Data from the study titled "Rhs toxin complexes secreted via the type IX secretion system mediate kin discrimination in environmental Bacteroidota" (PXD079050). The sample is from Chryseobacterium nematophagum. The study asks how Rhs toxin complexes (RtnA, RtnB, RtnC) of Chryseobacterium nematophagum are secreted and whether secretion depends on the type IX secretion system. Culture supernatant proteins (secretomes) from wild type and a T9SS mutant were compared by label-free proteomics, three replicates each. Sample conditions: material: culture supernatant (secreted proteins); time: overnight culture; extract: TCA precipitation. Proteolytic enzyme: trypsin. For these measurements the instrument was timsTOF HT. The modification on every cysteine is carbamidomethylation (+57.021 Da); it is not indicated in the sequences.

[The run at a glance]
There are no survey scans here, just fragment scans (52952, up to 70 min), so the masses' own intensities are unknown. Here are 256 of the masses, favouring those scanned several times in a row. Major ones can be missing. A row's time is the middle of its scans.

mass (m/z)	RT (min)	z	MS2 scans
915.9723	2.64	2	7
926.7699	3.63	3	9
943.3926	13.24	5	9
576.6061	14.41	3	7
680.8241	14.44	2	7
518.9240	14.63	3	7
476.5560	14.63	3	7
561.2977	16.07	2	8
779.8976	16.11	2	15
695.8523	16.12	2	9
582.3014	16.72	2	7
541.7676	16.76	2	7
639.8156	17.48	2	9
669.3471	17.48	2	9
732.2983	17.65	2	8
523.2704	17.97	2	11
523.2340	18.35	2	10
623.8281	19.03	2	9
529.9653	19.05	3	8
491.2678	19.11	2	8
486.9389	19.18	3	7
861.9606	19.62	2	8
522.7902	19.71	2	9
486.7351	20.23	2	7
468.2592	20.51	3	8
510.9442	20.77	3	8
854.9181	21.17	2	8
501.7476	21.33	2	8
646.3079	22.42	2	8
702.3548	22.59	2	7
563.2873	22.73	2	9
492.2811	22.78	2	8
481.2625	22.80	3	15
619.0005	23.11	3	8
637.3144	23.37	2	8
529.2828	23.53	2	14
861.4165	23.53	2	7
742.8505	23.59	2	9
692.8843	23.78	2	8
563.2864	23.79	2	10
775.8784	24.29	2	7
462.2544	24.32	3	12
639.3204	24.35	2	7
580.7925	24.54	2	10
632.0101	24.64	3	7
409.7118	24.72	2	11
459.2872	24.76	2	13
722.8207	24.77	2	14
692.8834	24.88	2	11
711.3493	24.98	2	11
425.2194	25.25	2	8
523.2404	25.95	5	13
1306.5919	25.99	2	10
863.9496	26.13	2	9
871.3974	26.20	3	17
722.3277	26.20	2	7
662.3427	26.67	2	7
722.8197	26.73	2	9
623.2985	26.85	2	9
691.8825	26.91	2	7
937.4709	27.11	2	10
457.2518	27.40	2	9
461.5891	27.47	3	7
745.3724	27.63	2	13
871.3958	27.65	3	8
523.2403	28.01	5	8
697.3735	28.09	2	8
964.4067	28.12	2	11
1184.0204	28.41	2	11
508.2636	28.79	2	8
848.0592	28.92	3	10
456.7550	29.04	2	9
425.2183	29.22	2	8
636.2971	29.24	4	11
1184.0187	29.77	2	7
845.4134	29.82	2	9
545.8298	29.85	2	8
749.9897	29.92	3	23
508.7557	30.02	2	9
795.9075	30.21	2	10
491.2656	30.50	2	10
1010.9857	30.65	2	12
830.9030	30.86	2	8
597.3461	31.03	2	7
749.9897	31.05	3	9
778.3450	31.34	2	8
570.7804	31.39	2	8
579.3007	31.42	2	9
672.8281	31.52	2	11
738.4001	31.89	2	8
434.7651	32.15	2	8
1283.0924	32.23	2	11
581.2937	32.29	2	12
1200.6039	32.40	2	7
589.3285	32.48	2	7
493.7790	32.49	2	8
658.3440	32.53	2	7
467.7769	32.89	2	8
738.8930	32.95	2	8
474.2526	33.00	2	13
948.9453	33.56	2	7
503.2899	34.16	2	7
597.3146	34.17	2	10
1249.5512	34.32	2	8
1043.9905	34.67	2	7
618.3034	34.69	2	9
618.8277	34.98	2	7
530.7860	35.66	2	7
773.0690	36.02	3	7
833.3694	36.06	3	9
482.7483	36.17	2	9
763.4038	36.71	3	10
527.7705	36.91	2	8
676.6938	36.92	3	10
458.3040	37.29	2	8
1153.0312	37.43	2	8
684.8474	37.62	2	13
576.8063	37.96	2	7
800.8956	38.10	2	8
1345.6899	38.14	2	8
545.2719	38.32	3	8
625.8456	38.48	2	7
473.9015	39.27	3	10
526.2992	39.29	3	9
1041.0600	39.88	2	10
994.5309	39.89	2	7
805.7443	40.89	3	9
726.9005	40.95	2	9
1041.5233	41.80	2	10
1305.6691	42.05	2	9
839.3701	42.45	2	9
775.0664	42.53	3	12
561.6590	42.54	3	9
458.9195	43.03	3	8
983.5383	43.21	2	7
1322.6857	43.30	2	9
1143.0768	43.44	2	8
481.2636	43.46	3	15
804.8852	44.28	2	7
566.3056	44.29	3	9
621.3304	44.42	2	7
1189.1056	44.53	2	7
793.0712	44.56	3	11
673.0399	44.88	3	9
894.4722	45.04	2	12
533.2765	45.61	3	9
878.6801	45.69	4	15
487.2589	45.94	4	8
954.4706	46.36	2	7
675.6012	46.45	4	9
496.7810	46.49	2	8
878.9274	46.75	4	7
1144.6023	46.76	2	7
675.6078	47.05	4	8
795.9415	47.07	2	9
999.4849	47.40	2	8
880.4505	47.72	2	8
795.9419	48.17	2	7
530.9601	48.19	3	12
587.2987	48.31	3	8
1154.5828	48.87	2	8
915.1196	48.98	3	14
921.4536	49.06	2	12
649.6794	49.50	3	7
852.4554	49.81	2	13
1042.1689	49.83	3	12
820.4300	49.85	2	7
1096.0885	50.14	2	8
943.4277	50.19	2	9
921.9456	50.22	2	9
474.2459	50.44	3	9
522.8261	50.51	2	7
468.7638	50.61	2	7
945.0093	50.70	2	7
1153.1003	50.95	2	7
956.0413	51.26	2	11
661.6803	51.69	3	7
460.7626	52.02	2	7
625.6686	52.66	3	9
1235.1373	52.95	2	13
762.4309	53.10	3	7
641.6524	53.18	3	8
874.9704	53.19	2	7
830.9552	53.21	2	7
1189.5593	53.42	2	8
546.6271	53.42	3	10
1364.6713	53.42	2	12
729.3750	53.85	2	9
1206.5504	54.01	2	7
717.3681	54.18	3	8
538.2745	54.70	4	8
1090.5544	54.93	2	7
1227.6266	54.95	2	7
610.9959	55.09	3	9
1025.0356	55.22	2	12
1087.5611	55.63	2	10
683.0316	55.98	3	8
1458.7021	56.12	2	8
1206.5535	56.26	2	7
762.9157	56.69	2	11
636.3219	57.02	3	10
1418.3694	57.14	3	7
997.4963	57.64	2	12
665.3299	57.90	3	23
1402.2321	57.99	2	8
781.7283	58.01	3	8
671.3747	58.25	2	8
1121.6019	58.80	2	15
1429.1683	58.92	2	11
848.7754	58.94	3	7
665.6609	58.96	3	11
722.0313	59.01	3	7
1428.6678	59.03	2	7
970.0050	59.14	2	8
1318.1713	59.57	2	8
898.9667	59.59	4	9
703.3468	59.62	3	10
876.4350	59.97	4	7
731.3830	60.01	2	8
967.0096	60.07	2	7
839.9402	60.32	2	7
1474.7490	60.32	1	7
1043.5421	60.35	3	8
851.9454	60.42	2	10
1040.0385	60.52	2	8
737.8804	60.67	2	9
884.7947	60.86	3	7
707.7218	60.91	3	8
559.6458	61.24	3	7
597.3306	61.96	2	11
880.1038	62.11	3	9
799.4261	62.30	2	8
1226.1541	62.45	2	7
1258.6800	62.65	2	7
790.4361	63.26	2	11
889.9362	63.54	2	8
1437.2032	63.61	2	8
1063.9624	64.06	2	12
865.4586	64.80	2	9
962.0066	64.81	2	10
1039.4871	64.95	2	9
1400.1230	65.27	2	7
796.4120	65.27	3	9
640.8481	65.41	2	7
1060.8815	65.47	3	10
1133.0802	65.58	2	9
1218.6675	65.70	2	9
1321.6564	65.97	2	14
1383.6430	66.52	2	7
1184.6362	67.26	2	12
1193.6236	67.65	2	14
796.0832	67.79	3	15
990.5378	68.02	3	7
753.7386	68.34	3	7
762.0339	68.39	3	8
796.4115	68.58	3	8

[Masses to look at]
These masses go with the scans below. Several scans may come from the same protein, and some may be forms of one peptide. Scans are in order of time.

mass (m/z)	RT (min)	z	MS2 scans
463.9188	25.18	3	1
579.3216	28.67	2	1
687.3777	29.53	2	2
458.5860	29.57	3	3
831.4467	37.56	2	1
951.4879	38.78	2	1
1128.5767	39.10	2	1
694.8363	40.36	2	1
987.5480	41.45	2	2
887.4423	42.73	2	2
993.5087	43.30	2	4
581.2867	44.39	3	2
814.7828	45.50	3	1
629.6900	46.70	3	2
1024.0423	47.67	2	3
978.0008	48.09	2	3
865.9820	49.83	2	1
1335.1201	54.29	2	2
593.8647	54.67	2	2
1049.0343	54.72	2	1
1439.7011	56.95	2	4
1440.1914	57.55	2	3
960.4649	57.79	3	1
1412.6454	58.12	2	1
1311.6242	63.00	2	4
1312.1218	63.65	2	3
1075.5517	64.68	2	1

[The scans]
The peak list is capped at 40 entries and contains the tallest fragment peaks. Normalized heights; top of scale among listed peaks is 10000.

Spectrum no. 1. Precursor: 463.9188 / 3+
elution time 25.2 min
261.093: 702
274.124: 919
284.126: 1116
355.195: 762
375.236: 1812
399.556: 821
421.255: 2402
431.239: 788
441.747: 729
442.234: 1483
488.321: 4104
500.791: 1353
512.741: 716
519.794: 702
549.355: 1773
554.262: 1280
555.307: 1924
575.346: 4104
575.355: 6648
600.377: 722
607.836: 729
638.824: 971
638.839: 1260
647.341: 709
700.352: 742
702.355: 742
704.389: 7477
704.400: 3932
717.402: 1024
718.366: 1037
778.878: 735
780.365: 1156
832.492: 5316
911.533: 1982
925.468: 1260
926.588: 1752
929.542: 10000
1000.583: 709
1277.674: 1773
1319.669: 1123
Peak assignments:
- y(3) +TVR, 375.236
- y(4) +I, 488.321
- y(5) +S, 575.355
- y(6) +E, 704.389
- y(7) +K, 832.492
- y(8) +P, 929.542
- y(9) +A, 1000.583
- y(9)(2+), 500.791
- y(11)(2+) +M(+15.99)E, 638.839
- y(8)-H2O, 911.533
- internal PKES, 442.234
Proposed sequence: LM(+15.99)EAPKESITVR
Conf.: 0.99

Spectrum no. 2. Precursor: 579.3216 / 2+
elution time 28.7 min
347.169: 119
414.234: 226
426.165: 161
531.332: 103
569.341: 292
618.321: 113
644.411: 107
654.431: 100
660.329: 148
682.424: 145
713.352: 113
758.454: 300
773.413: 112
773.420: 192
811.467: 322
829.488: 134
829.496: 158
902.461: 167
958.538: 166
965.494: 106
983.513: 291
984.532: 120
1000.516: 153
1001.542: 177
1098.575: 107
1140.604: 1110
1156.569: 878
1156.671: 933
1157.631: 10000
Peak assignments:
- y(3) +GDR, 347.169
- y(6) +ALE, 660.329
- y(7) +L, 773.413
- y(8) +E, 902.461
- y(9) +V, 1001.542
- b(5), 569.341
- b(6) +L, 682.424
- b(7) +E, 811.467
- b(9) +GD, 983.513
- b(9)-H2O, 965.494
- a(6), 654.431
- prec, 1157.631
Proposed sequence: RVELALEGDR
Conf.: 0.90

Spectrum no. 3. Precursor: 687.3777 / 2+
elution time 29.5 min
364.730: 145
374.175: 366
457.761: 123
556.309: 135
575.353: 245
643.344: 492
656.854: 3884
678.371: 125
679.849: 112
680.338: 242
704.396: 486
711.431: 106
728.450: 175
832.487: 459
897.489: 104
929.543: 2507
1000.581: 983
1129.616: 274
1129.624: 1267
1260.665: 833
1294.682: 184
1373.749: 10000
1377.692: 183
Relative to scan 1, this peptide measures about 15.99 Da lighter. Shared peaks include scan 1's y(5), y(6), y(7), y(8) and y(9).
Peak assignments:
- y(5), 575.353
- y(6) +E, 704.396
- y(7) +K, 832.487
- y(8) +P, 929.543
- y(9) +A, 1000.581
- y(10) +E, 1129.624
- y(11) +M, 1260.665
- b(3) +LME, 374.175
- y(10)-H2O(2+), 556.309
- prec-H2O(2+), 678.371
- prec, 1373.749
Proposed sequence: LMEAPKESITVR
Conf.: 0.99

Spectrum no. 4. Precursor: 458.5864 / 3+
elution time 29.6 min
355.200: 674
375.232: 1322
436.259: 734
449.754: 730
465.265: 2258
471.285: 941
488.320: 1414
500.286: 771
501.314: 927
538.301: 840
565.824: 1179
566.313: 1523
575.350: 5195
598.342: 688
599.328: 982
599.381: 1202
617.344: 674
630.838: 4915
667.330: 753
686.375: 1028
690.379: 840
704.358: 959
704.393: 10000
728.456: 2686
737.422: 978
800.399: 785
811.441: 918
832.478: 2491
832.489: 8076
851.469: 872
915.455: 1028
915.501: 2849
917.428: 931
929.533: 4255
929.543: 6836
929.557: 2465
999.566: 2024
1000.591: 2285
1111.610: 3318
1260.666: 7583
The same neutral mass as scan 3, at another charge and at about the same time. Recurring here: scan 3's y(5), y(6), y(7), y(8), y(9) and y(11).
Peak assignments:
- y(3) +TVR, 375.232
- y(4) +I, 488.320
- y(5) +S, 575.350
- y(6) +E, 704.393
- y(7) +K, 832.489
- y(8) +P, 929.543
- y(9) +A, 1000.591
- y(11) +ME, 1260.666
- y(11)(2+), 630.838
- y(4)-NH3, 471.285
- y(6)-H2O, 686.375
- y(10)-H2O, 1111.610
- internal PKE, 355.200
Proposed sequence: LMEAPKESITVR
Conf.: 0.99

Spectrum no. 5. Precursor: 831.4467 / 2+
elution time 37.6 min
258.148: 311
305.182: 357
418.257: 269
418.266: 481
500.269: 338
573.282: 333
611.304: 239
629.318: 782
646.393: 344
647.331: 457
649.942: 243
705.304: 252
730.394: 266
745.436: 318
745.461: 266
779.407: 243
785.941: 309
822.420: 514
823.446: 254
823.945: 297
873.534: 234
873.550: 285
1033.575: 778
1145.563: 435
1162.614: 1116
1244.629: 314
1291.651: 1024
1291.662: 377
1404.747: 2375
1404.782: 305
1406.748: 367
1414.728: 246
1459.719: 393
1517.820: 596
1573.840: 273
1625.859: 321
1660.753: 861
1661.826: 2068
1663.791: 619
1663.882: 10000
Peak assignments:
- y(3) +GTK, 305.182
- y(4) +L, 418.266
- y(7) +VEV, 745.436
- y(8) +K, 873.534
- y(9) +C, 1033.575
- y(10) +E, 1162.614
- y(11) +E, 1291.651
- y(12) +L, 1404.747
- y(13) +I, 1517.820
- b(3) +SGI, 258.148
- b(5) +LE, 500.269
- b(6) +E, 629.318
- b(10), 1145.563
- b(10)(2+), 573.282
- b(11) +V, 1244.629
- b(13) +LG, 1414.728
- y(14)-NH3(2+), 779.407
- b(6)-H2O, 611.304
Proposed sequence: SGILEECKVEVLGTK
Conf.: 0.99

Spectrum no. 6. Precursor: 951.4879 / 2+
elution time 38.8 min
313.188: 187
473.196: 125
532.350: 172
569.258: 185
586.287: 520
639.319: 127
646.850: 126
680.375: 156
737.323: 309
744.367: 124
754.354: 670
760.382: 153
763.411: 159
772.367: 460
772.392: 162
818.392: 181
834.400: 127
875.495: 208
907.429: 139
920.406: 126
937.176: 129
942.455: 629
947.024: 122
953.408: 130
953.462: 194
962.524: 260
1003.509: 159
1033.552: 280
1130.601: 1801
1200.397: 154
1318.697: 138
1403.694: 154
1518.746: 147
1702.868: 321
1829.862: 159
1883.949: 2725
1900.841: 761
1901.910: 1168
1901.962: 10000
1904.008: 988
Peak assignments:
- y(5), 532.350
- y(8) +IDD, 875.495
- y(9) +S, 962.524
- y(10) +A, 1033.552
- y(11) +P, 1130.601
- y(13) +SW, 1403.694
- y(14) +D, 1518.746
- y(16) +IA, 1702.868
- b(3) +QAI, 313.188
- b(6) +ADS, 586.287
- b(7) +W, 772.367
- b(6)-NH3, 569.258
- b(7)-H2O, 754.354
- a(7), 744.367
- prec, 1901.962
Proposed sequence: QAIADSWPASIDDSVAKK
Conf.: 0.99

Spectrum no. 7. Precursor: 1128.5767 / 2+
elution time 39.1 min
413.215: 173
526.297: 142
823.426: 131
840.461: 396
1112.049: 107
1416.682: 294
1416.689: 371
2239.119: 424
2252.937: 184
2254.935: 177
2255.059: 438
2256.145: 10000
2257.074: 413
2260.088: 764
Peak assignments:
- y(12), 1416.689
- b(4), 413.215
- b(5) +I, 526.297
- b(8) +TNV, 840.461
- b(8)-NH3, 823.426
- prec, 2256.145
Proposed sequence: ANQVITNVPNIDMNSDLKNR
Conf.: 0.60

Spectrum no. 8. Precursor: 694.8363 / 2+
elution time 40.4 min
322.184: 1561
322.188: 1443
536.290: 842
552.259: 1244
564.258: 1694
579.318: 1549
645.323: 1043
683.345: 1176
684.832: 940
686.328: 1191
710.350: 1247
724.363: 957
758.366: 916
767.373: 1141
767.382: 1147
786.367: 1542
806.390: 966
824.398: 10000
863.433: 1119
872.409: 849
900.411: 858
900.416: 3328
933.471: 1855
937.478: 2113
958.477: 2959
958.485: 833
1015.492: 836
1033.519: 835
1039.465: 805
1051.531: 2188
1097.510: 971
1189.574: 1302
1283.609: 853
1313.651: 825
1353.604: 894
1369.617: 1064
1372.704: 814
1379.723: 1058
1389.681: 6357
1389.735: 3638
Peak assignments:
- y(5), 579.318
- y(6) +M, 710.350
- y(7) +G, 767.373
- y(8) +G, 824.398
- y(9) +L, 937.478
- y(10) +N, 1051.531
- y(8)-H2O, 806.390
- y(10)-H2O, 1033.519
- y(12)-H2O, 1283.609
- prec-NH3(2+), 686.328
Proposed sequence: SSYNLGGMSFTPK
Conf.: 0.99

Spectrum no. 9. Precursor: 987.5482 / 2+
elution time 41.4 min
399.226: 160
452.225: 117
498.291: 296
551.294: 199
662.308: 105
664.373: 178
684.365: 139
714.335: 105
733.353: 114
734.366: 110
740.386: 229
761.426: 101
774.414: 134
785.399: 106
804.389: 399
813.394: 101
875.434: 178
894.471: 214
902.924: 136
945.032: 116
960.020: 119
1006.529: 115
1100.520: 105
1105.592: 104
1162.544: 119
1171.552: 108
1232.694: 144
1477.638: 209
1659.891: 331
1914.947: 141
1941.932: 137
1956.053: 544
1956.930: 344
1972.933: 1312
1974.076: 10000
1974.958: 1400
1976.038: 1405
Peak assignments:
- y(3) +YNR, 452.225
- y(4) +V, 551.294
- y(5) +I, 664.373
- y(8) +DNI, 1006.529
- y(9) +V, 1105.592
- y(13)(2+), 774.414
- b(5), 498.291
Proposed sequence: AIELAQDKVDNIIVYNR
Conf.: 0.90

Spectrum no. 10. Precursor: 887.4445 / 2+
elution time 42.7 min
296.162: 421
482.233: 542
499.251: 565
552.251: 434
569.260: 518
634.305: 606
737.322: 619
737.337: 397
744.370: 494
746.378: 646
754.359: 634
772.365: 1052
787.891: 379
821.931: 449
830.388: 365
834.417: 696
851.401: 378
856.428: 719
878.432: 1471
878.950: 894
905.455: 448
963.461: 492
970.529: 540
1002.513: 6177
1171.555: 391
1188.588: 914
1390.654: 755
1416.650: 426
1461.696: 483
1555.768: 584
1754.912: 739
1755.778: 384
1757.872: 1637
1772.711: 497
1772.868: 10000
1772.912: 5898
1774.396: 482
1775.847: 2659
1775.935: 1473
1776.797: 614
Relative to scan 6, the neutral mass is about 128.09 Da lighter. Recurring here: that scan's b(7). Shifted by that mass: scan 6's y(10) to 905.455 (y(9) here), y(11) to 1002.513 (y(10) here), y(14) to 1390.654 (y(13) here).
Peak assignments:
- y(6), 634.305
- y(8) +SI, 834.417
- y(9) +A, 905.455
- y(10) +P, 1002.513
- y(11) +W, 1188.588
- y(13) +DS, 1390.654
- y(14) +A, 1461.696
- y(15)(2+) +I, 787.891
- b(5), 499.251
- b(7) +SW, 772.365
- y(11)-NH3, 1171.555
- b(3)-NH3, 296.162
- b(5)-NH3, 482.233
- b(6)-NH3, 569.260
- b(7)-H2O, 754.359
- b(8)-H2O, 851.401
- a(7), 744.370
- prec-H2O(2+), 878.432
Proposed sequence: QAIADSWPASIDDSVAK
Conf.: 0.99

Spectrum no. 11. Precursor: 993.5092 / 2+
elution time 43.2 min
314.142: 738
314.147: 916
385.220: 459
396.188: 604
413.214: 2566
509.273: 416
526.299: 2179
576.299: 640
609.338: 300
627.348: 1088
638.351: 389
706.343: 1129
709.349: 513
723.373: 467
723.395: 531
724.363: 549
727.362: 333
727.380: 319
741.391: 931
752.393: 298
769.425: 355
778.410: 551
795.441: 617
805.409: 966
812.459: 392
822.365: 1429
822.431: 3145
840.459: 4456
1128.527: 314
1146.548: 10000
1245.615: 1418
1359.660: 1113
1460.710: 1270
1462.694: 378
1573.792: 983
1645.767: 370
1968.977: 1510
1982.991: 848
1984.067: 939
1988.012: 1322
Peak assignments:
- y(5), 576.299
- y(7) +DM, 822.365
- y(10) +PNI, 1146.548
- y(11) +V, 1245.615
- y(12) +N, 1359.660
- y(13) +T, 1460.710
- y(14) +I, 1573.792
- b(3) +ANQ, 314.147
- b(4) +V, 413.214
- b(5) +I, 526.299
- b(6) +T, 627.348
- b(7) +N, 741.391
- b(8) +V, 840.459
- y(10)-H2O, 1128.527
- b(4)-NH3, 396.188
- b(5)-NH3, 509.273
- b(6)-H2O, 609.338
- b(7)-H2O, 723.373
- b(7)-NH3, 724.363
- a(4), 385.220
- a(8), 812.459
Proposed sequence: ANQVITNVPNIDMNSDLK
Conf.: 0.90

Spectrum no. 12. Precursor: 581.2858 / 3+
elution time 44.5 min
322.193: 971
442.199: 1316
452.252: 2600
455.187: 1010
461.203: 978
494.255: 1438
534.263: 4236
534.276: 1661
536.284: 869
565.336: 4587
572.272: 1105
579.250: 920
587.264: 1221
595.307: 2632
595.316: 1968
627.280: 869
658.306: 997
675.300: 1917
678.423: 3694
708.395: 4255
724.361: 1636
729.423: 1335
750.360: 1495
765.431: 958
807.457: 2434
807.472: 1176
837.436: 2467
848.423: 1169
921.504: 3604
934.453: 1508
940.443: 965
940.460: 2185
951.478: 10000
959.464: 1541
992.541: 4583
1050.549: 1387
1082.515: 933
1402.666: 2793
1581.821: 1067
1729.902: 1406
Peak assignments:
- y(2) +FR, 322.193
- y(4) +PD, 534.263
- y(7) +DYK, 940.460
- y(11), 1402.666
- y(12)(2+) +P, 750.360
Proposed sequence: EIPSFEVDYKPDFR
Conf.: 0.90
Further peaks fit a co-eluting peptide: GLANEIIFSAK/2 at m/z 581.83, with y(4) 452.252, y(5) 565.336, y(6) 678.423, y(7) 807.457, y(8) 921.504, y(9) 992.541

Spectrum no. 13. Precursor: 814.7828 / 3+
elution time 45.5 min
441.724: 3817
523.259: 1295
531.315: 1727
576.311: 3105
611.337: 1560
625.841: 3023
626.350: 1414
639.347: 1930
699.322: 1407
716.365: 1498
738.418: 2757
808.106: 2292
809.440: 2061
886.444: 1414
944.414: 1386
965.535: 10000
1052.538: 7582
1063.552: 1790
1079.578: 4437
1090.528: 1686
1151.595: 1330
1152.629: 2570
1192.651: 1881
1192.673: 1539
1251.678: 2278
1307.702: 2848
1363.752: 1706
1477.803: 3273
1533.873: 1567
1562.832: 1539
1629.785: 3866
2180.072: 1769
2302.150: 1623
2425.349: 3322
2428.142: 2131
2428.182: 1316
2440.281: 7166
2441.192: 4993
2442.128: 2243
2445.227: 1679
Peak assignments:
- y(9), 965.535
- y(10) +N, 1079.578
- y(11) +L, 1192.651
- b(6), 639.347
- b(7) +V, 738.418
- b(8) +A, 809.440
- b(10) +QD, 1052.538
- b(11) +V, 1151.595
- b(11)(2+), 576.311
- b(12)(2+) +V, 625.841
- b(13) +L, 1363.752
- b(14) +N, 1477.803
Proposed sequence: GIPKENVAQDVVLNPTTVYGISK
Conf.: 0.90

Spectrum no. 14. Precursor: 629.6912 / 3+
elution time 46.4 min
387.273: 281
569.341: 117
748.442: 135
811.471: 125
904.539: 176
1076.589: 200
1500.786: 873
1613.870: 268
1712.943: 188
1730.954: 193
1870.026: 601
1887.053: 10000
Against scan 2, this peptide measures about 729.42 Da heavier. Recurring here: that scan's b(5) and b(7). Shifted by that mass: that scan's b(9) to 1712.943 (b(15) here), y(3) to 1076.589 (y(9) here), y(9) to 1730.954 (y(15) here).
Peak assignments:
- y(3) +LVR, 387.273
- y(6) +FVD, 748.442
- y(7) +R, 904.539
- y(9) +GD, 1076.589
- y(15), 1730.954
- b(5), 569.341
- b(7) +LE, 811.471
- b(13), 1500.786
- b(14) +L, 1613.870
- b(15) +V, 1712.943
- prec, 1887.053
Proposed sequence: RVELALEGDRFVDLVR
Conf.: 0.99

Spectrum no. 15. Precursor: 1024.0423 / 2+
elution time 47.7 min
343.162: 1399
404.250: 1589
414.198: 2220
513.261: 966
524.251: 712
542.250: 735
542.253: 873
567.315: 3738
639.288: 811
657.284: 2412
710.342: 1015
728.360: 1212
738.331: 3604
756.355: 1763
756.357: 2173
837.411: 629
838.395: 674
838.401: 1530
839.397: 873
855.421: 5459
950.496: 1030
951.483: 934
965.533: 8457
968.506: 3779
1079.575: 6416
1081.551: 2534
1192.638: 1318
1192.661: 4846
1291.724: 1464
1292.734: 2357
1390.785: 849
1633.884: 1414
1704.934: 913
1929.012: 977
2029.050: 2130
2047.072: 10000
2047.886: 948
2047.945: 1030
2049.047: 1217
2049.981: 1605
Relative to scan 13, this peptide measures about 395.26 Da lighter. Recurring here: scan 13's y(9), y(10) and y(11). Shifted by that mass: scan 13's b(7) to 343.162 (b(3) here), b(10) to 657.284 (b(6) here), b(11) to 756.355 (b(7) here), b(13) to 968.506 (b(9) here).
Peak assignments:
- y(4), 404.250
- y(5) +Y, 567.315
- y(9), 965.533
- y(10) +N, 1079.575
- y(11) +L, 1192.661
- y(12) +V, 1291.724
- y(13) +V, 1390.785
- y(15) +QD, 1633.884
- y(16) +A, 1704.934
- b(3) +ENV, 343.162
- b(4) +A, 414.198
- b(5) +Q, 542.253
- b(6) +D, 657.284
- b(7) +V, 756.355
- b(8) +V, 855.421
- b(9) +L, 968.506
- b(5)-H2O, 524.251
- b(8)-H2O, 837.411
- b(8)-NH3, 838.395
- b(9)-H2O, 950.496
- b(9)-NH3, 951.483
- a(7), 728.360
- prec, 2047.072
Proposed sequence: ENVAQDVVLNPTTVYGISK
Conf.: 0.99

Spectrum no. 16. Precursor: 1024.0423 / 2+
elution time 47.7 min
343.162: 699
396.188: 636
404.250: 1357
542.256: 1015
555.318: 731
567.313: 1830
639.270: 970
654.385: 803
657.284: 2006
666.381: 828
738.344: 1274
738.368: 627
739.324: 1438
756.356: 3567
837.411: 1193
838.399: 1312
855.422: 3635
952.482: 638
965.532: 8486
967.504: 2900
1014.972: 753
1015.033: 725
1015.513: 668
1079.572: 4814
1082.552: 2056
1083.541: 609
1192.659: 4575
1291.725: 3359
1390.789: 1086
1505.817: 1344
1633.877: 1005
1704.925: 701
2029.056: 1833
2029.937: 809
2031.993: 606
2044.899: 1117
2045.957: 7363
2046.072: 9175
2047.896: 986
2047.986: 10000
Same precursor as scan 15 and at about the same time. Recurring here: that scan's y(5), y(9), y(10), y(11), y(12), y(13), y(15) and y(16).
Peak assignments:
- y(4), 404.250
- y(5) +Y, 567.313
- y(6) +V, 666.381
- y(9) +PTT, 965.532
- y(10) +N, 1079.572
- y(11) +L, 1192.659
- y(12) +V, 1291.725
- y(13) +V, 1390.789
- y(14) +D, 1505.817
- y(15) +Q, 1633.877
- y(16) +A, 1704.925
- b(3) +ENV, 343.162
- b(5) +AQ, 542.256
- b(6) +D, 657.284
- b(7) +V, 756.356
- b(8) +V, 855.422
- b(10) +LN, 1082.552
- b(4)-H2O, 396.188
- b(6)-H2O, 639.270
- b(7)-H2O, 738.344
- b(7)-NH3, 739.324
- b(8)-H2O, 837.411
- b(8)-NH3, 838.399
- prec-H2O(2+), 1015.033
- prec-NH3(2+), 1015.513
Proposed sequence: ENVAQDVVLNPTTVYGISK
Conf.: 0.99

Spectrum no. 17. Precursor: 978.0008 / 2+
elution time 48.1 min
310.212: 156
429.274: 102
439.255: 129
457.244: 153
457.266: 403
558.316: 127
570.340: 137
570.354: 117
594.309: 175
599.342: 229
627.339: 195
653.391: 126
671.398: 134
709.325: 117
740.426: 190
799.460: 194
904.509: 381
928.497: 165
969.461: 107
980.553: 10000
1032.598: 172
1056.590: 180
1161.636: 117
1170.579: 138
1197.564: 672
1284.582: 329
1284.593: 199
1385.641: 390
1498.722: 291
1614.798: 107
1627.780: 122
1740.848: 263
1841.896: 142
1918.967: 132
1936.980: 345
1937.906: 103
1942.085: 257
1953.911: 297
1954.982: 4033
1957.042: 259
Peak assignments:
- y(3) +FYK, 457.244
- y(4) +H, 594.309
- y(5) +D, 709.325
- y(9), 1197.564
- y(10) +S, 1284.593
- y(11) +T, 1385.641
- y(13) +EL, 1627.780
- y(14) +L, 1740.848
- y(15) +T, 1841.896
- b(4), 457.266
- b(5) +L, 570.354
- b(6) +T, 671.398
- b(3)-H2O, 310.212
- b(4)-H2O, 439.255
- b(6)-H2O, 653.391
- b(7)-H2O, 740.426
- a(4), 429.274
- prec, 1954.982
Proposed sequence: LTLELTSPEYVDHFYK
Conf.: 0.99

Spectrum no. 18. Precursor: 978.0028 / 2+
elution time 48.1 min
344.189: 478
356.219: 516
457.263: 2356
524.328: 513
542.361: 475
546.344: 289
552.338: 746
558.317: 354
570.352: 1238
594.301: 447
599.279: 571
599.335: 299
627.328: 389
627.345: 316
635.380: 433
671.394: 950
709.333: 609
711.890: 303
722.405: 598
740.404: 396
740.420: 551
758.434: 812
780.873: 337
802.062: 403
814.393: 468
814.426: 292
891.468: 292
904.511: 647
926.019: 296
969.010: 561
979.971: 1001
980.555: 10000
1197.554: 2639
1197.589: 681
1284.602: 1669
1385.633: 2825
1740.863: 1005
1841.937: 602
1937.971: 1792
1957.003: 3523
Same precursor as scan 17 and at about the same time. Shared peaks include scan 17's b(5), b(6), y(4), y(5), y(9), y(10), y(11) and y(14).
Peak assignments:
- y(4), 594.301
- y(5) +D, 709.333
- y(9), 1197.554
- y(9)(2+), 599.279
- y(10) +S, 1284.602
- y(11) +T, 1385.633
- y(13)(2+) +EL, 814.393
- y(14) +L, 1740.863
- b(4), 457.263
- b(5) +L, 570.352
- b(6) +T, 671.394
- b(7) +S, 758.434
- b(5)-H2O, 552.338
- b(7)-H2O, 740.420
- internal LEL, 356.219
Proposed sequence: LTLELTSPEYVDHFYK
Conf.: 0.99

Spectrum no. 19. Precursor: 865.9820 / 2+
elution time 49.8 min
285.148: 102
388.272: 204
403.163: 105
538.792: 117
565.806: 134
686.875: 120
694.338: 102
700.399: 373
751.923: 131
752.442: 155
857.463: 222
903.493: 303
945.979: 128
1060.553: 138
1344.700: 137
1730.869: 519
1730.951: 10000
Peak assignments:
- y(9)(2+), 538.792
- y(13)(2+), 751.923
- b(10)(2+), 565.806
- b(12) +VD, 1344.700
- y(12)-NH3(2+), 686.875
- prec-NH3(2+), 857.463
- prec, 1730.951
Proposed sequence: VELALEGDRFVDLVR
Conf.: 0.90

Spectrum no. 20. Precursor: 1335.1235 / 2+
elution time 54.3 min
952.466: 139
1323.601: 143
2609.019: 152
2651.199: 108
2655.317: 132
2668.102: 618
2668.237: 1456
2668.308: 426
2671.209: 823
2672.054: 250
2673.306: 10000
Peak assignments:
- y(12), 1323.601
Proposed sequence: N(+0.98)GETTLEGDLIAMGDPNSVTTYNQK
Conf.: 0.25
Not ruled out: NGETTLEGDLIAMGDPNSVTTYNQK with an M+1 precursor - 0.10

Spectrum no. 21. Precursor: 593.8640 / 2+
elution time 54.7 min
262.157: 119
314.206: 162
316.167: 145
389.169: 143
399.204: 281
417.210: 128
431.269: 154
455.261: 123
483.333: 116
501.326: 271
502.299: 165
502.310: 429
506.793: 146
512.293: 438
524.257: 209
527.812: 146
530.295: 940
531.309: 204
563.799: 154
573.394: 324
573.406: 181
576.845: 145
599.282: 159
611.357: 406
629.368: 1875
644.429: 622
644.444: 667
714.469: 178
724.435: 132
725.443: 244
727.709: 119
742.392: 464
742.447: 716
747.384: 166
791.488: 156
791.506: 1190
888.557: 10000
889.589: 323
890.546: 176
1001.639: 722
Peak assignments:
- y(5), 573.394
- y(6) +A, 644.429
- y(7) +F, 791.506
- y(8) +P, 888.557
- y(9) +I, 1001.639
- y(9)(2+), 501.326
- y(6)-NH3(2+), 314.206
- internal PFA, 316.167
- internal PFAT, 417.210
- internal PFATL, 530.295
- internal PFATLV, 629.368
Proposed sequence: GQIPFATLVLK
Conf.: 0.99

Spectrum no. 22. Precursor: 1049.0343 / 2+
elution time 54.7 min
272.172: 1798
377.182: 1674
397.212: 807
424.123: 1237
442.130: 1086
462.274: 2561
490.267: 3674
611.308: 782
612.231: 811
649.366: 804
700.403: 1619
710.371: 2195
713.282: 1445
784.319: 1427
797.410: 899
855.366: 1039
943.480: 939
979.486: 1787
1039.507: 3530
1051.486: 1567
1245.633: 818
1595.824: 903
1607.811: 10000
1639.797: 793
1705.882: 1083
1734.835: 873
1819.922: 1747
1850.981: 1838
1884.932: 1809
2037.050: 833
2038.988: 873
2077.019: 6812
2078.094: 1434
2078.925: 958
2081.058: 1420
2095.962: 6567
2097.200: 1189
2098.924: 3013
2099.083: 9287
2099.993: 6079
Peak assignments:
- y(2) +PR, 272.172
- y(5) +YTI, 649.366
- y(8) +QSN(+0.98), 979.486
- y(14), 1607.811
- b(5), 490.267
- b(7) +PI, 700.403
- a(5), 462.274
- internal YGGV, 377.182
Proposed sequence: IYGGVPIFDGVQSN(+0.98)YTIPR
Conf.: 0.35
Not ruled out: IYGGVPIFDGVQ(+0.98)SNYTIPR - 0.35

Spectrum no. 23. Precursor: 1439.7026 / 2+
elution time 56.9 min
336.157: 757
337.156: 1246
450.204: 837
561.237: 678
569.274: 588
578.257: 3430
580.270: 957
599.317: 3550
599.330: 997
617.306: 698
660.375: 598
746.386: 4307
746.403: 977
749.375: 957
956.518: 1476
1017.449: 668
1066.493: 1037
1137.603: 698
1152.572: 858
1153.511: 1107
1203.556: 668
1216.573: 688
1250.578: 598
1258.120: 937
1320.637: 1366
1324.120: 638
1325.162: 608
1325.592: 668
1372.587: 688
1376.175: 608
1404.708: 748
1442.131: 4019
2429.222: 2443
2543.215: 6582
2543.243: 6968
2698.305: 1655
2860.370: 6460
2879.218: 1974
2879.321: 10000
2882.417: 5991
Peak assignments:
- y(3) +PGY, 336.157
- y(4) +N, 450.204
- y(5) +Q, 578.257
- y(10), 1066.493
- y(11) +S, 1153.511
- b(6), 599.317
- b(7) +F, 746.386
- b(9) +PI, 956.518
- b(23), 2429.222
- b(24) +N, 2543.243
- b(25)(2+) +P, 1320.637
- y(5)-NH3, 561.237
Proposed sequence: AGKNEVFPIPLDAMNQSNGAFVQNPGY
Conf.: 0.90

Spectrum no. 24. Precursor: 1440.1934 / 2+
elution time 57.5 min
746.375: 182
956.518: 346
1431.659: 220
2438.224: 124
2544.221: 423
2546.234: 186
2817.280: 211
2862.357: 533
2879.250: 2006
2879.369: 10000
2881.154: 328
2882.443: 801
Peak assignments:
- b(7), 746.375
- b(9) +PI, 956.518
- b(24), 2544.221
- prec-NH3(2+), 1431.659
- prec, 2879.369
Proposed sequence: AGKNEVFPIPLDAMNQSN(+0.98)GAFVQNPGY
Conf.: 0.30
Not ruled out: AGKNEVFPIPLDAMNQSNGAFVQN(+0.98)PGY - 0.05; AGKNEVFPIPLDAMNQ(+0.98)SNGAFVQNPGY - 0.05; AGKNEVFPIPLDAMNQSNGAFVQ(+0.98)NPGY - 0.05

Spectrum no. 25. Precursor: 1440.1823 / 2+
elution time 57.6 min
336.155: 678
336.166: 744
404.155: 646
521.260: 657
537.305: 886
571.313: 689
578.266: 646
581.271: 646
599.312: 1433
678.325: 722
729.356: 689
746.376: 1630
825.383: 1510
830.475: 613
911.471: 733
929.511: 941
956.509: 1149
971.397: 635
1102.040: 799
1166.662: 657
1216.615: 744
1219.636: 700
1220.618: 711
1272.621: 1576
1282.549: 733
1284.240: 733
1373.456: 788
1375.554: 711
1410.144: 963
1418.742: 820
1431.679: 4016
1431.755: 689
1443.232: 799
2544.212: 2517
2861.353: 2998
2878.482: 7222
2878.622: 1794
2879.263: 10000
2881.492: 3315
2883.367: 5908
Against scan 23, the neutral mass is about 0.96 Da heavier. Shared peaks include that scan's b(6), b(7), b(9), y(3) and y(5). Shifted by that mass: that scan's b(24) to 2544.212.
Peak assignments:
- y(3) +PGY, 336.155
- y(5) +QN, 578.266
- y(12), 1282.549
- b(6), 599.312
- b(7) +F, 746.376
- b(9) +PI, 956.509
- b(11) +PL, 1166.662
- b(21)(2+), 1102.040
- b(24) +VQN, 2544.212
- b(24)(2+), 1272.621
- b(7)-NH3, 729.356
- prec-NH3(2+), 1431.679
Proposed sequence: AGKNEVFPIPLDAMNQSN(+0.98)GAFVQNPGY
Conf.: 0.50
Not ruled out: AGKNEVFPIPLDAMNQ(+0.98)SNGAFVQNPGY - 0.10; AGKNEVFPIPLDAMNQSNGAFVQ(+0.98)NPGY - 0.10; AGKNEVFPIPLDAMNQSNGAFVQN(+0.98)PGY - 0.05

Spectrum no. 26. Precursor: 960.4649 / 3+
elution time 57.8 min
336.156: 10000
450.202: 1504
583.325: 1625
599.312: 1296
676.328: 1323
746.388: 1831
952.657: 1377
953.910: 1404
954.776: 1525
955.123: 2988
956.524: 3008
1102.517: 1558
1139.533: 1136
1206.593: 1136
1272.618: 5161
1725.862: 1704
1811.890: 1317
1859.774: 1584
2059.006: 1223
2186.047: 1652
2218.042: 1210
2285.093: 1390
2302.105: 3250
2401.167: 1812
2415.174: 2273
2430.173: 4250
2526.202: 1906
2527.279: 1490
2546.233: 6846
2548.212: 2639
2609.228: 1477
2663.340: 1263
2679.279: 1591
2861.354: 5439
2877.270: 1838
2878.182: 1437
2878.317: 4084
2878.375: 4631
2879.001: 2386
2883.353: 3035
Against scan 23, this peptide measures about 0.98 Da heavier. The peaks in common include scan 23's b(6), b(7), b(9), y(3) and y(4). Moved by the same mass: that scan's b(23) to 2430.173.
Peak assignments:
- y(3) +PGY, 336.156
- y(4) +N, 450.202
- b(6), 599.312
- b(7) +F, 746.388
- b(9) +PI, 956.524
- b(16), 1725.862
- b(22), 2302.105
- b(23) +Q, 2430.173
- b(24)(2+) +N, 1272.618
- b(21)-NH3, 2186.047
- b(22)-NH3, 2285.093
- b(23)-H2O(2+), 1206.593
- b(24)-H2O, 2526.202
- prec-NH3(3+), 954.776
Proposed sequence: AGKNEVFPIPLDAMNQSN(+0.98)GAFVQNPGY
Conf.: 0.65
Not ruled out: AGKNEVFPIPLDAMNQSNGAFVQ(+0.98)NPGY - 0.10

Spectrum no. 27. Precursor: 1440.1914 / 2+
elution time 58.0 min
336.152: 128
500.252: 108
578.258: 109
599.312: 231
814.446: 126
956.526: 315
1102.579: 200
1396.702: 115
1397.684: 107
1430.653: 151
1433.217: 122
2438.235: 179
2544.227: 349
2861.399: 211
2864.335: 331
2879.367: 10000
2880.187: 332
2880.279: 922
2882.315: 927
Peak assignments:
- y(3) +PGY, 336.152
- y(5) +QN, 578.258
- b(5), 500.252
- b(6) +V, 599.312
- b(9) +FPI, 956.526
- b(24), 2544.227
- prec, 2879.367
Proposed sequence: AGKNEVFPIPLDAMNQSN(+0.98)GAFVQNPGY
Conf.: 0.35
Not ruled out: AGKNEVFPIPLDAMNQ(+0.98)SNGAFVQNPGY - 0.10; AGKNEVFPIPLDAMN(+0.98)QSNGAFVQNPGY - 0.05

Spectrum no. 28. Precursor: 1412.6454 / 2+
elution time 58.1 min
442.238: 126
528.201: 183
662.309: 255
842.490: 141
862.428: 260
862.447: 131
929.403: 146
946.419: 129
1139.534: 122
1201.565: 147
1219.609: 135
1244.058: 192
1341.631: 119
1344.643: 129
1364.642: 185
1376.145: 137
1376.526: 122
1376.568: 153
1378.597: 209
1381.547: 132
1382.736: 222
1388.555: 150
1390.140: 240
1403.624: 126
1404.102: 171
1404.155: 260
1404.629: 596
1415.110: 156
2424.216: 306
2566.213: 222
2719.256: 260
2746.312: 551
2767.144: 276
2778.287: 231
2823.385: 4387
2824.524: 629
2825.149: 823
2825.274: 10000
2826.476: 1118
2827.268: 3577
Peak assignments:
- y(6), 662.309
- y(8) +TV, 862.428
- y(23), 2566.213
- b(6), 528.201
- b(10), 946.419
- y(4)-H2O, 442.238
- b(10)-NH3, 929.403
- prec-H2O(2+), 1403.624
- prec-NH3(2+), 1404.102
Proposed sequence: GSNPGDASFINVYDNFTYTVSDEGVR
Conf.: 0.60

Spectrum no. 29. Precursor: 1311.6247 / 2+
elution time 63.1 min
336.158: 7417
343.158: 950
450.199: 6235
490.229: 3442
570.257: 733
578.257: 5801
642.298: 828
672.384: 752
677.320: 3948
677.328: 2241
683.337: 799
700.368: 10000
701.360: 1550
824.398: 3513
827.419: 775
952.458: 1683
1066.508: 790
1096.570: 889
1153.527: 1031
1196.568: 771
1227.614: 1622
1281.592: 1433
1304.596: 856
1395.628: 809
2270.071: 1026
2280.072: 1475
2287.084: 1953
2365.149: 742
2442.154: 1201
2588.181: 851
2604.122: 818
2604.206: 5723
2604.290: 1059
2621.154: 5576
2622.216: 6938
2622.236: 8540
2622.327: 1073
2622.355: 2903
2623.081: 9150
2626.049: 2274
Compared with scan 23, the neutral mass is about 256.16 Da lighter. Recurring here: that scan's y(3), y(4), y(5), y(10) and y(11). Shifted by that mass: scan 23's b(6) to 343.158 (b(3) here), b(7) to 490.229 (b(4) here), b(9) to 700.368 (b(6) here), b(24) to 2287.084 (b(21) here).
Peak assignments:
- y(3) +PGY, 336.158
- y(4) +N, 450.199
- y(5) +Q, 578.257
- y(6) +V, 677.328
- y(7) +F, 824.398
- y(9) +GA, 952.458
- y(10) +N, 1066.508
- y(11) +S, 1153.527
- y(12) +Q, 1281.592
- y(13) +N, 1395.628
- y(21), 2280.072
- b(3) +NEV, 343.158
- b(4) +F, 490.229
- b(6) +PI, 700.368
- b(10), 1096.570
- b(11) +M, 1227.614
- b(21), 2287.084
- b(5)-NH3, 570.257
- b(6)-NH3, 683.337
- b(21)-NH3, 2270.071
- prec, 2622.236
Proposed sequence: NEVFPIPLDAMNQSNGAFVQNPGY
Conf.: 0.99

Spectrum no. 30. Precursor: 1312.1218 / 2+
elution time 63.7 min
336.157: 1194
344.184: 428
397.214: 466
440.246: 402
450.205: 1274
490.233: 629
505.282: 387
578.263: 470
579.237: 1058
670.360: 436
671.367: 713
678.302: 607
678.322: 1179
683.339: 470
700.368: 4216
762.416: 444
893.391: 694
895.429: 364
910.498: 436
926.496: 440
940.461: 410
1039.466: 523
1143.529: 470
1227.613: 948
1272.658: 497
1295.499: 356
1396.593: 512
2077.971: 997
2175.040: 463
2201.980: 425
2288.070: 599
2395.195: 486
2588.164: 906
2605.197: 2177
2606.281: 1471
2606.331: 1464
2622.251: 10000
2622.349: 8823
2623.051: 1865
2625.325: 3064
Peak assignments:
- y(3) +PGY, 336.157
- y(4) +N, 450.205
- y(5) +Q, 578.263
- y(8) +AFV, 895.429
- y(13), 1396.593
- b(4), 490.233
- b(6) +PI, 700.368
- b(8) +PL, 910.498
- b(11) +DAM, 1227.613
- b(21), 2288.070
- b(6)-NH3, 683.339
Proposed sequence: NEVFPIPLDAMNQSN(+0.98)GAFVQNPGY
Conf.: 0.35
Not ruled out: NEVFPIPLDAMNQSNGAFVQ(+0.98)NPGY - 0.30; NEVFPIPLDAMNQSNGAFVQNPGY with an M+1 precursor - 0.15; NEVFPIPLDAMNQ(+0.98)SNGAFVQNPGY - 0.05

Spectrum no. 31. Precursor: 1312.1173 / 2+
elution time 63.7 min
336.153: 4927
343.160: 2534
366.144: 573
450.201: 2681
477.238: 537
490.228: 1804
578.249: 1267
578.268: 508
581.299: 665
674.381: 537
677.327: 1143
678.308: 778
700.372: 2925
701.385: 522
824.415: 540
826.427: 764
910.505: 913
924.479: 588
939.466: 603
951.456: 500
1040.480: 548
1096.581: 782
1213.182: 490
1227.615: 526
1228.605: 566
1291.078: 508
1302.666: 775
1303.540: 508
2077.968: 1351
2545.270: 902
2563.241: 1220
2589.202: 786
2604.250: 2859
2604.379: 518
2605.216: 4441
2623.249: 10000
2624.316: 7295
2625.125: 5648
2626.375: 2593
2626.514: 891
Peak assignments:
- y(3) +PGY, 336.153
- y(4) +N, 450.201
- y(5) +Q, 578.249
- y(6) +V, 677.327
- b(3) +NEV, 343.160
- b(4) +F, 490.228
- b(6) +PI, 700.372
- b(8) +PL, 910.505
- b(10) +DA, 1096.581
- b(11) +M, 1227.615
Proposed sequence: NEVFPIPLDAMNQSN(+0.98)GAFVQNPGY
Conf.: 0.45
Not ruled out: NEVFPIPLDAMNQSNGAFVQNPGY with an M+1 precursor - 0.25; NEVFPIPLDAMNQ(+0.98)SNGAFVQNPGY - 0.10; NEVFPIPLDAMN(+0.98)QSNGAFVQNPGY - 0.10

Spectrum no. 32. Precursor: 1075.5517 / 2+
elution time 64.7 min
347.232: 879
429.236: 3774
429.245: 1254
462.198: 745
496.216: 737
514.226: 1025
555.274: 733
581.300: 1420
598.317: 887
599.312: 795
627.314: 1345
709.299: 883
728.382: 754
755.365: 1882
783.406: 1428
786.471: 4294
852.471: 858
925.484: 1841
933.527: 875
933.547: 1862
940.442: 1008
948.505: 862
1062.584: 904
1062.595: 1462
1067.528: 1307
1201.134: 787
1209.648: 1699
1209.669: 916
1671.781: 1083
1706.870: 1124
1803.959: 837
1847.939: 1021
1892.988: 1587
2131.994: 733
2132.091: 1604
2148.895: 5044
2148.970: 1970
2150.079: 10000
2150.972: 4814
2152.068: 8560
Peak assignments:
- y(3) +LSK, 347.232
- y(7), 786.471
- y(8) +F, 933.547
- y(9) +E, 1062.584
- y(10) +F, 1209.648
- y(16), 1892.988
- b(5), 514.226
- b(6) +I, 627.314
- b(7) +Q, 755.365
- y(15)-H2O, 1803.959
- b(5)-H2O, 496.216
- a(6), 599.312
Proposed sequence: EQAQGIQWFEFPTQILSK
Conf.: 0.99

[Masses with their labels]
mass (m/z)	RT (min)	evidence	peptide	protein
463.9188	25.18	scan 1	LM(+15.99)EAPKESITVR	NAD-dependent epimerase/dehydratase family protein (A0A3M7TG56)
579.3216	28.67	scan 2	RVELALEGDR	RagB/SusD family nutrient uptake outer membrane protein (A0A3M7L919)
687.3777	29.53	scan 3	LMEAPKESITVR	NAD-dependent epimerase/dehydratase family protein (A0A3M7TG56)
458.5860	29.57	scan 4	LMEAPKESITVR	NAD-dependent epimerase/dehydratase family protein (A0A3M7TG56)
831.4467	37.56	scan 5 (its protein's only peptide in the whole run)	SGILEECKVEVLGTK	carB (rests on one peptide)
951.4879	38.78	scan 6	QAIADSWPASIDDSVAKK	NAD-dependent epimerase/dehydratase family protein (A0A3M7TG56)
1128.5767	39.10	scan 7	ANQVITNVPNIDMNSDLKNR (uncertain)	RagB/SusD family nutrient uptake outer membrane protein (A0A3M7L919), if the peptide is right
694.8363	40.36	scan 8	SSYNLGGMSFTPK	NAD-dependent epimerase/dehydratase family protein (A0A3M7TG56)
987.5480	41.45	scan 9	AIELAQDKVDNIIVYNR	prpE
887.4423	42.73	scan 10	QAIADSWPASIDDSVAK	NAD-dependent epimerase/dehydratase family protein (A0A3M7TG56)
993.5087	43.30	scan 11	ANQVITNVPNIDMNSDLK	RagB/SusD family nutrient uptake outer membrane protein (A0A3M7L919)
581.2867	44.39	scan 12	EIPSFEVDYKPDFR	NAD-dependent epimerase/dehydratase family protein (A0A3M7TG56)
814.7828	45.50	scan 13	GIPKENVAQDVVLNPTTVYGISK	NAD-dependent epimerase/dehydratase family protein (A0A3M7TG56)
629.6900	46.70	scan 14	RVELALEGDRFVDLVR	RagB/SusD family nutrient uptake outer membrane protein (A0A3M7L919)
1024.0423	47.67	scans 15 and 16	ENVAQDVVLNPTTVYGISK	NAD-dependent epimerase/dehydratase family protein (A0A3M7TG56)
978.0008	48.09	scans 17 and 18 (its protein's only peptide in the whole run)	LTLELTSPEYVDHFYK	Alcaligin biosynthesis protein (A0A3M7TJR8) (rests on one peptide)
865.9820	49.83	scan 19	VELALEGDRFVDLVR	RagB/SusD family nutrient uptake outer membrane protein (A0A3M7L919)
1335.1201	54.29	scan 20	N(+0.98)GETTLEGDLIAMGDPNSVTTYNQK (only a guess)	RagB/SusD family nutrient uptake outer membrane protein (A0A3M7L919), if the peptide is right
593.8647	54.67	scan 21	GQIPFATLVLK	prpE
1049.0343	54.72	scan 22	IYGGVPIFDGVQSN(+0.98)YTIPR (only a guess)	RagB/SusD family nutrient uptake outer membrane protein (A0A3M7L919), if the peptide is right
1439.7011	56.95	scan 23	AGKNEVFPIPLDAMNQSNGAFVQNPGY	RagB/SusD family nutrient uptake outer membrane protein (A0A3M7L919)
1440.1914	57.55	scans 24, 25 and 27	AGKNEVFPIPLDAMNQSN(+0.98)GAFVQNPGY (uncertain)	RagB/SusD family nutrient uptake outer membrane protein (A0A3M7L919), if the peptide is right
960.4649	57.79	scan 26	AGKNEVFPIPLDAMNQSN(+0.98)GAFVQNPGY (uncertain)	RagB/SusD family nutrient uptake outer membrane protein (A0A3M7L919), if the peptide is right
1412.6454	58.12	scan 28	GSNPGDASFINVYDNFTYTVSDEGVR (uncertain)	RagB/SusD family nutrient uptake outer membrane protein (A0A3M7L919), if the peptide is right
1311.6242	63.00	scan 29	NEVFPIPLDAMNQSNGAFVQNPGY	RagB/SusD family nutrient uptake outer membrane protein (A0A3M7L919)
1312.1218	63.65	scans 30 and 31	NEVFPIPLDAMNQSN(+0.98)GAFVQNPGY (modification uncertain)	RagB/SusD family nutrient uptake outer membrane protein (A0A3M7L919)
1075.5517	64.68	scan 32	EQAQGIQWFEFPTQILSK	prpE

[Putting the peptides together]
- Scans 1, 3, 4, 6, 8, 10, 12, 13, 15 and 16: 7 peptides of NAD-dependent epimerase/dehydratase family protein (D1631_09135, A0A3M7TG56). These scans cover residues 128-150, 229-253 and 262-293 of its 321 residues.
- Scans 2, 11, 14, 19, 23, 29 and 31: 6 peptides of RagB/SusD family nutrient uptake outer membrane protein (D1632_13010, A0A3M7L919). These scans cover residues 114-131, 415-430 and 445-471 of its 471 residues. Scans 7, 20, 22, 24, 25, 26, 27, 28 and 30 may belong here too.
- Scans 9, 21 and 32: 3 peptides of Propionyl-CoA synthetase (prpE, A0A3M7LC65). These scans cover residues 20-37, 182-198 and 535-545 of its 628 residues.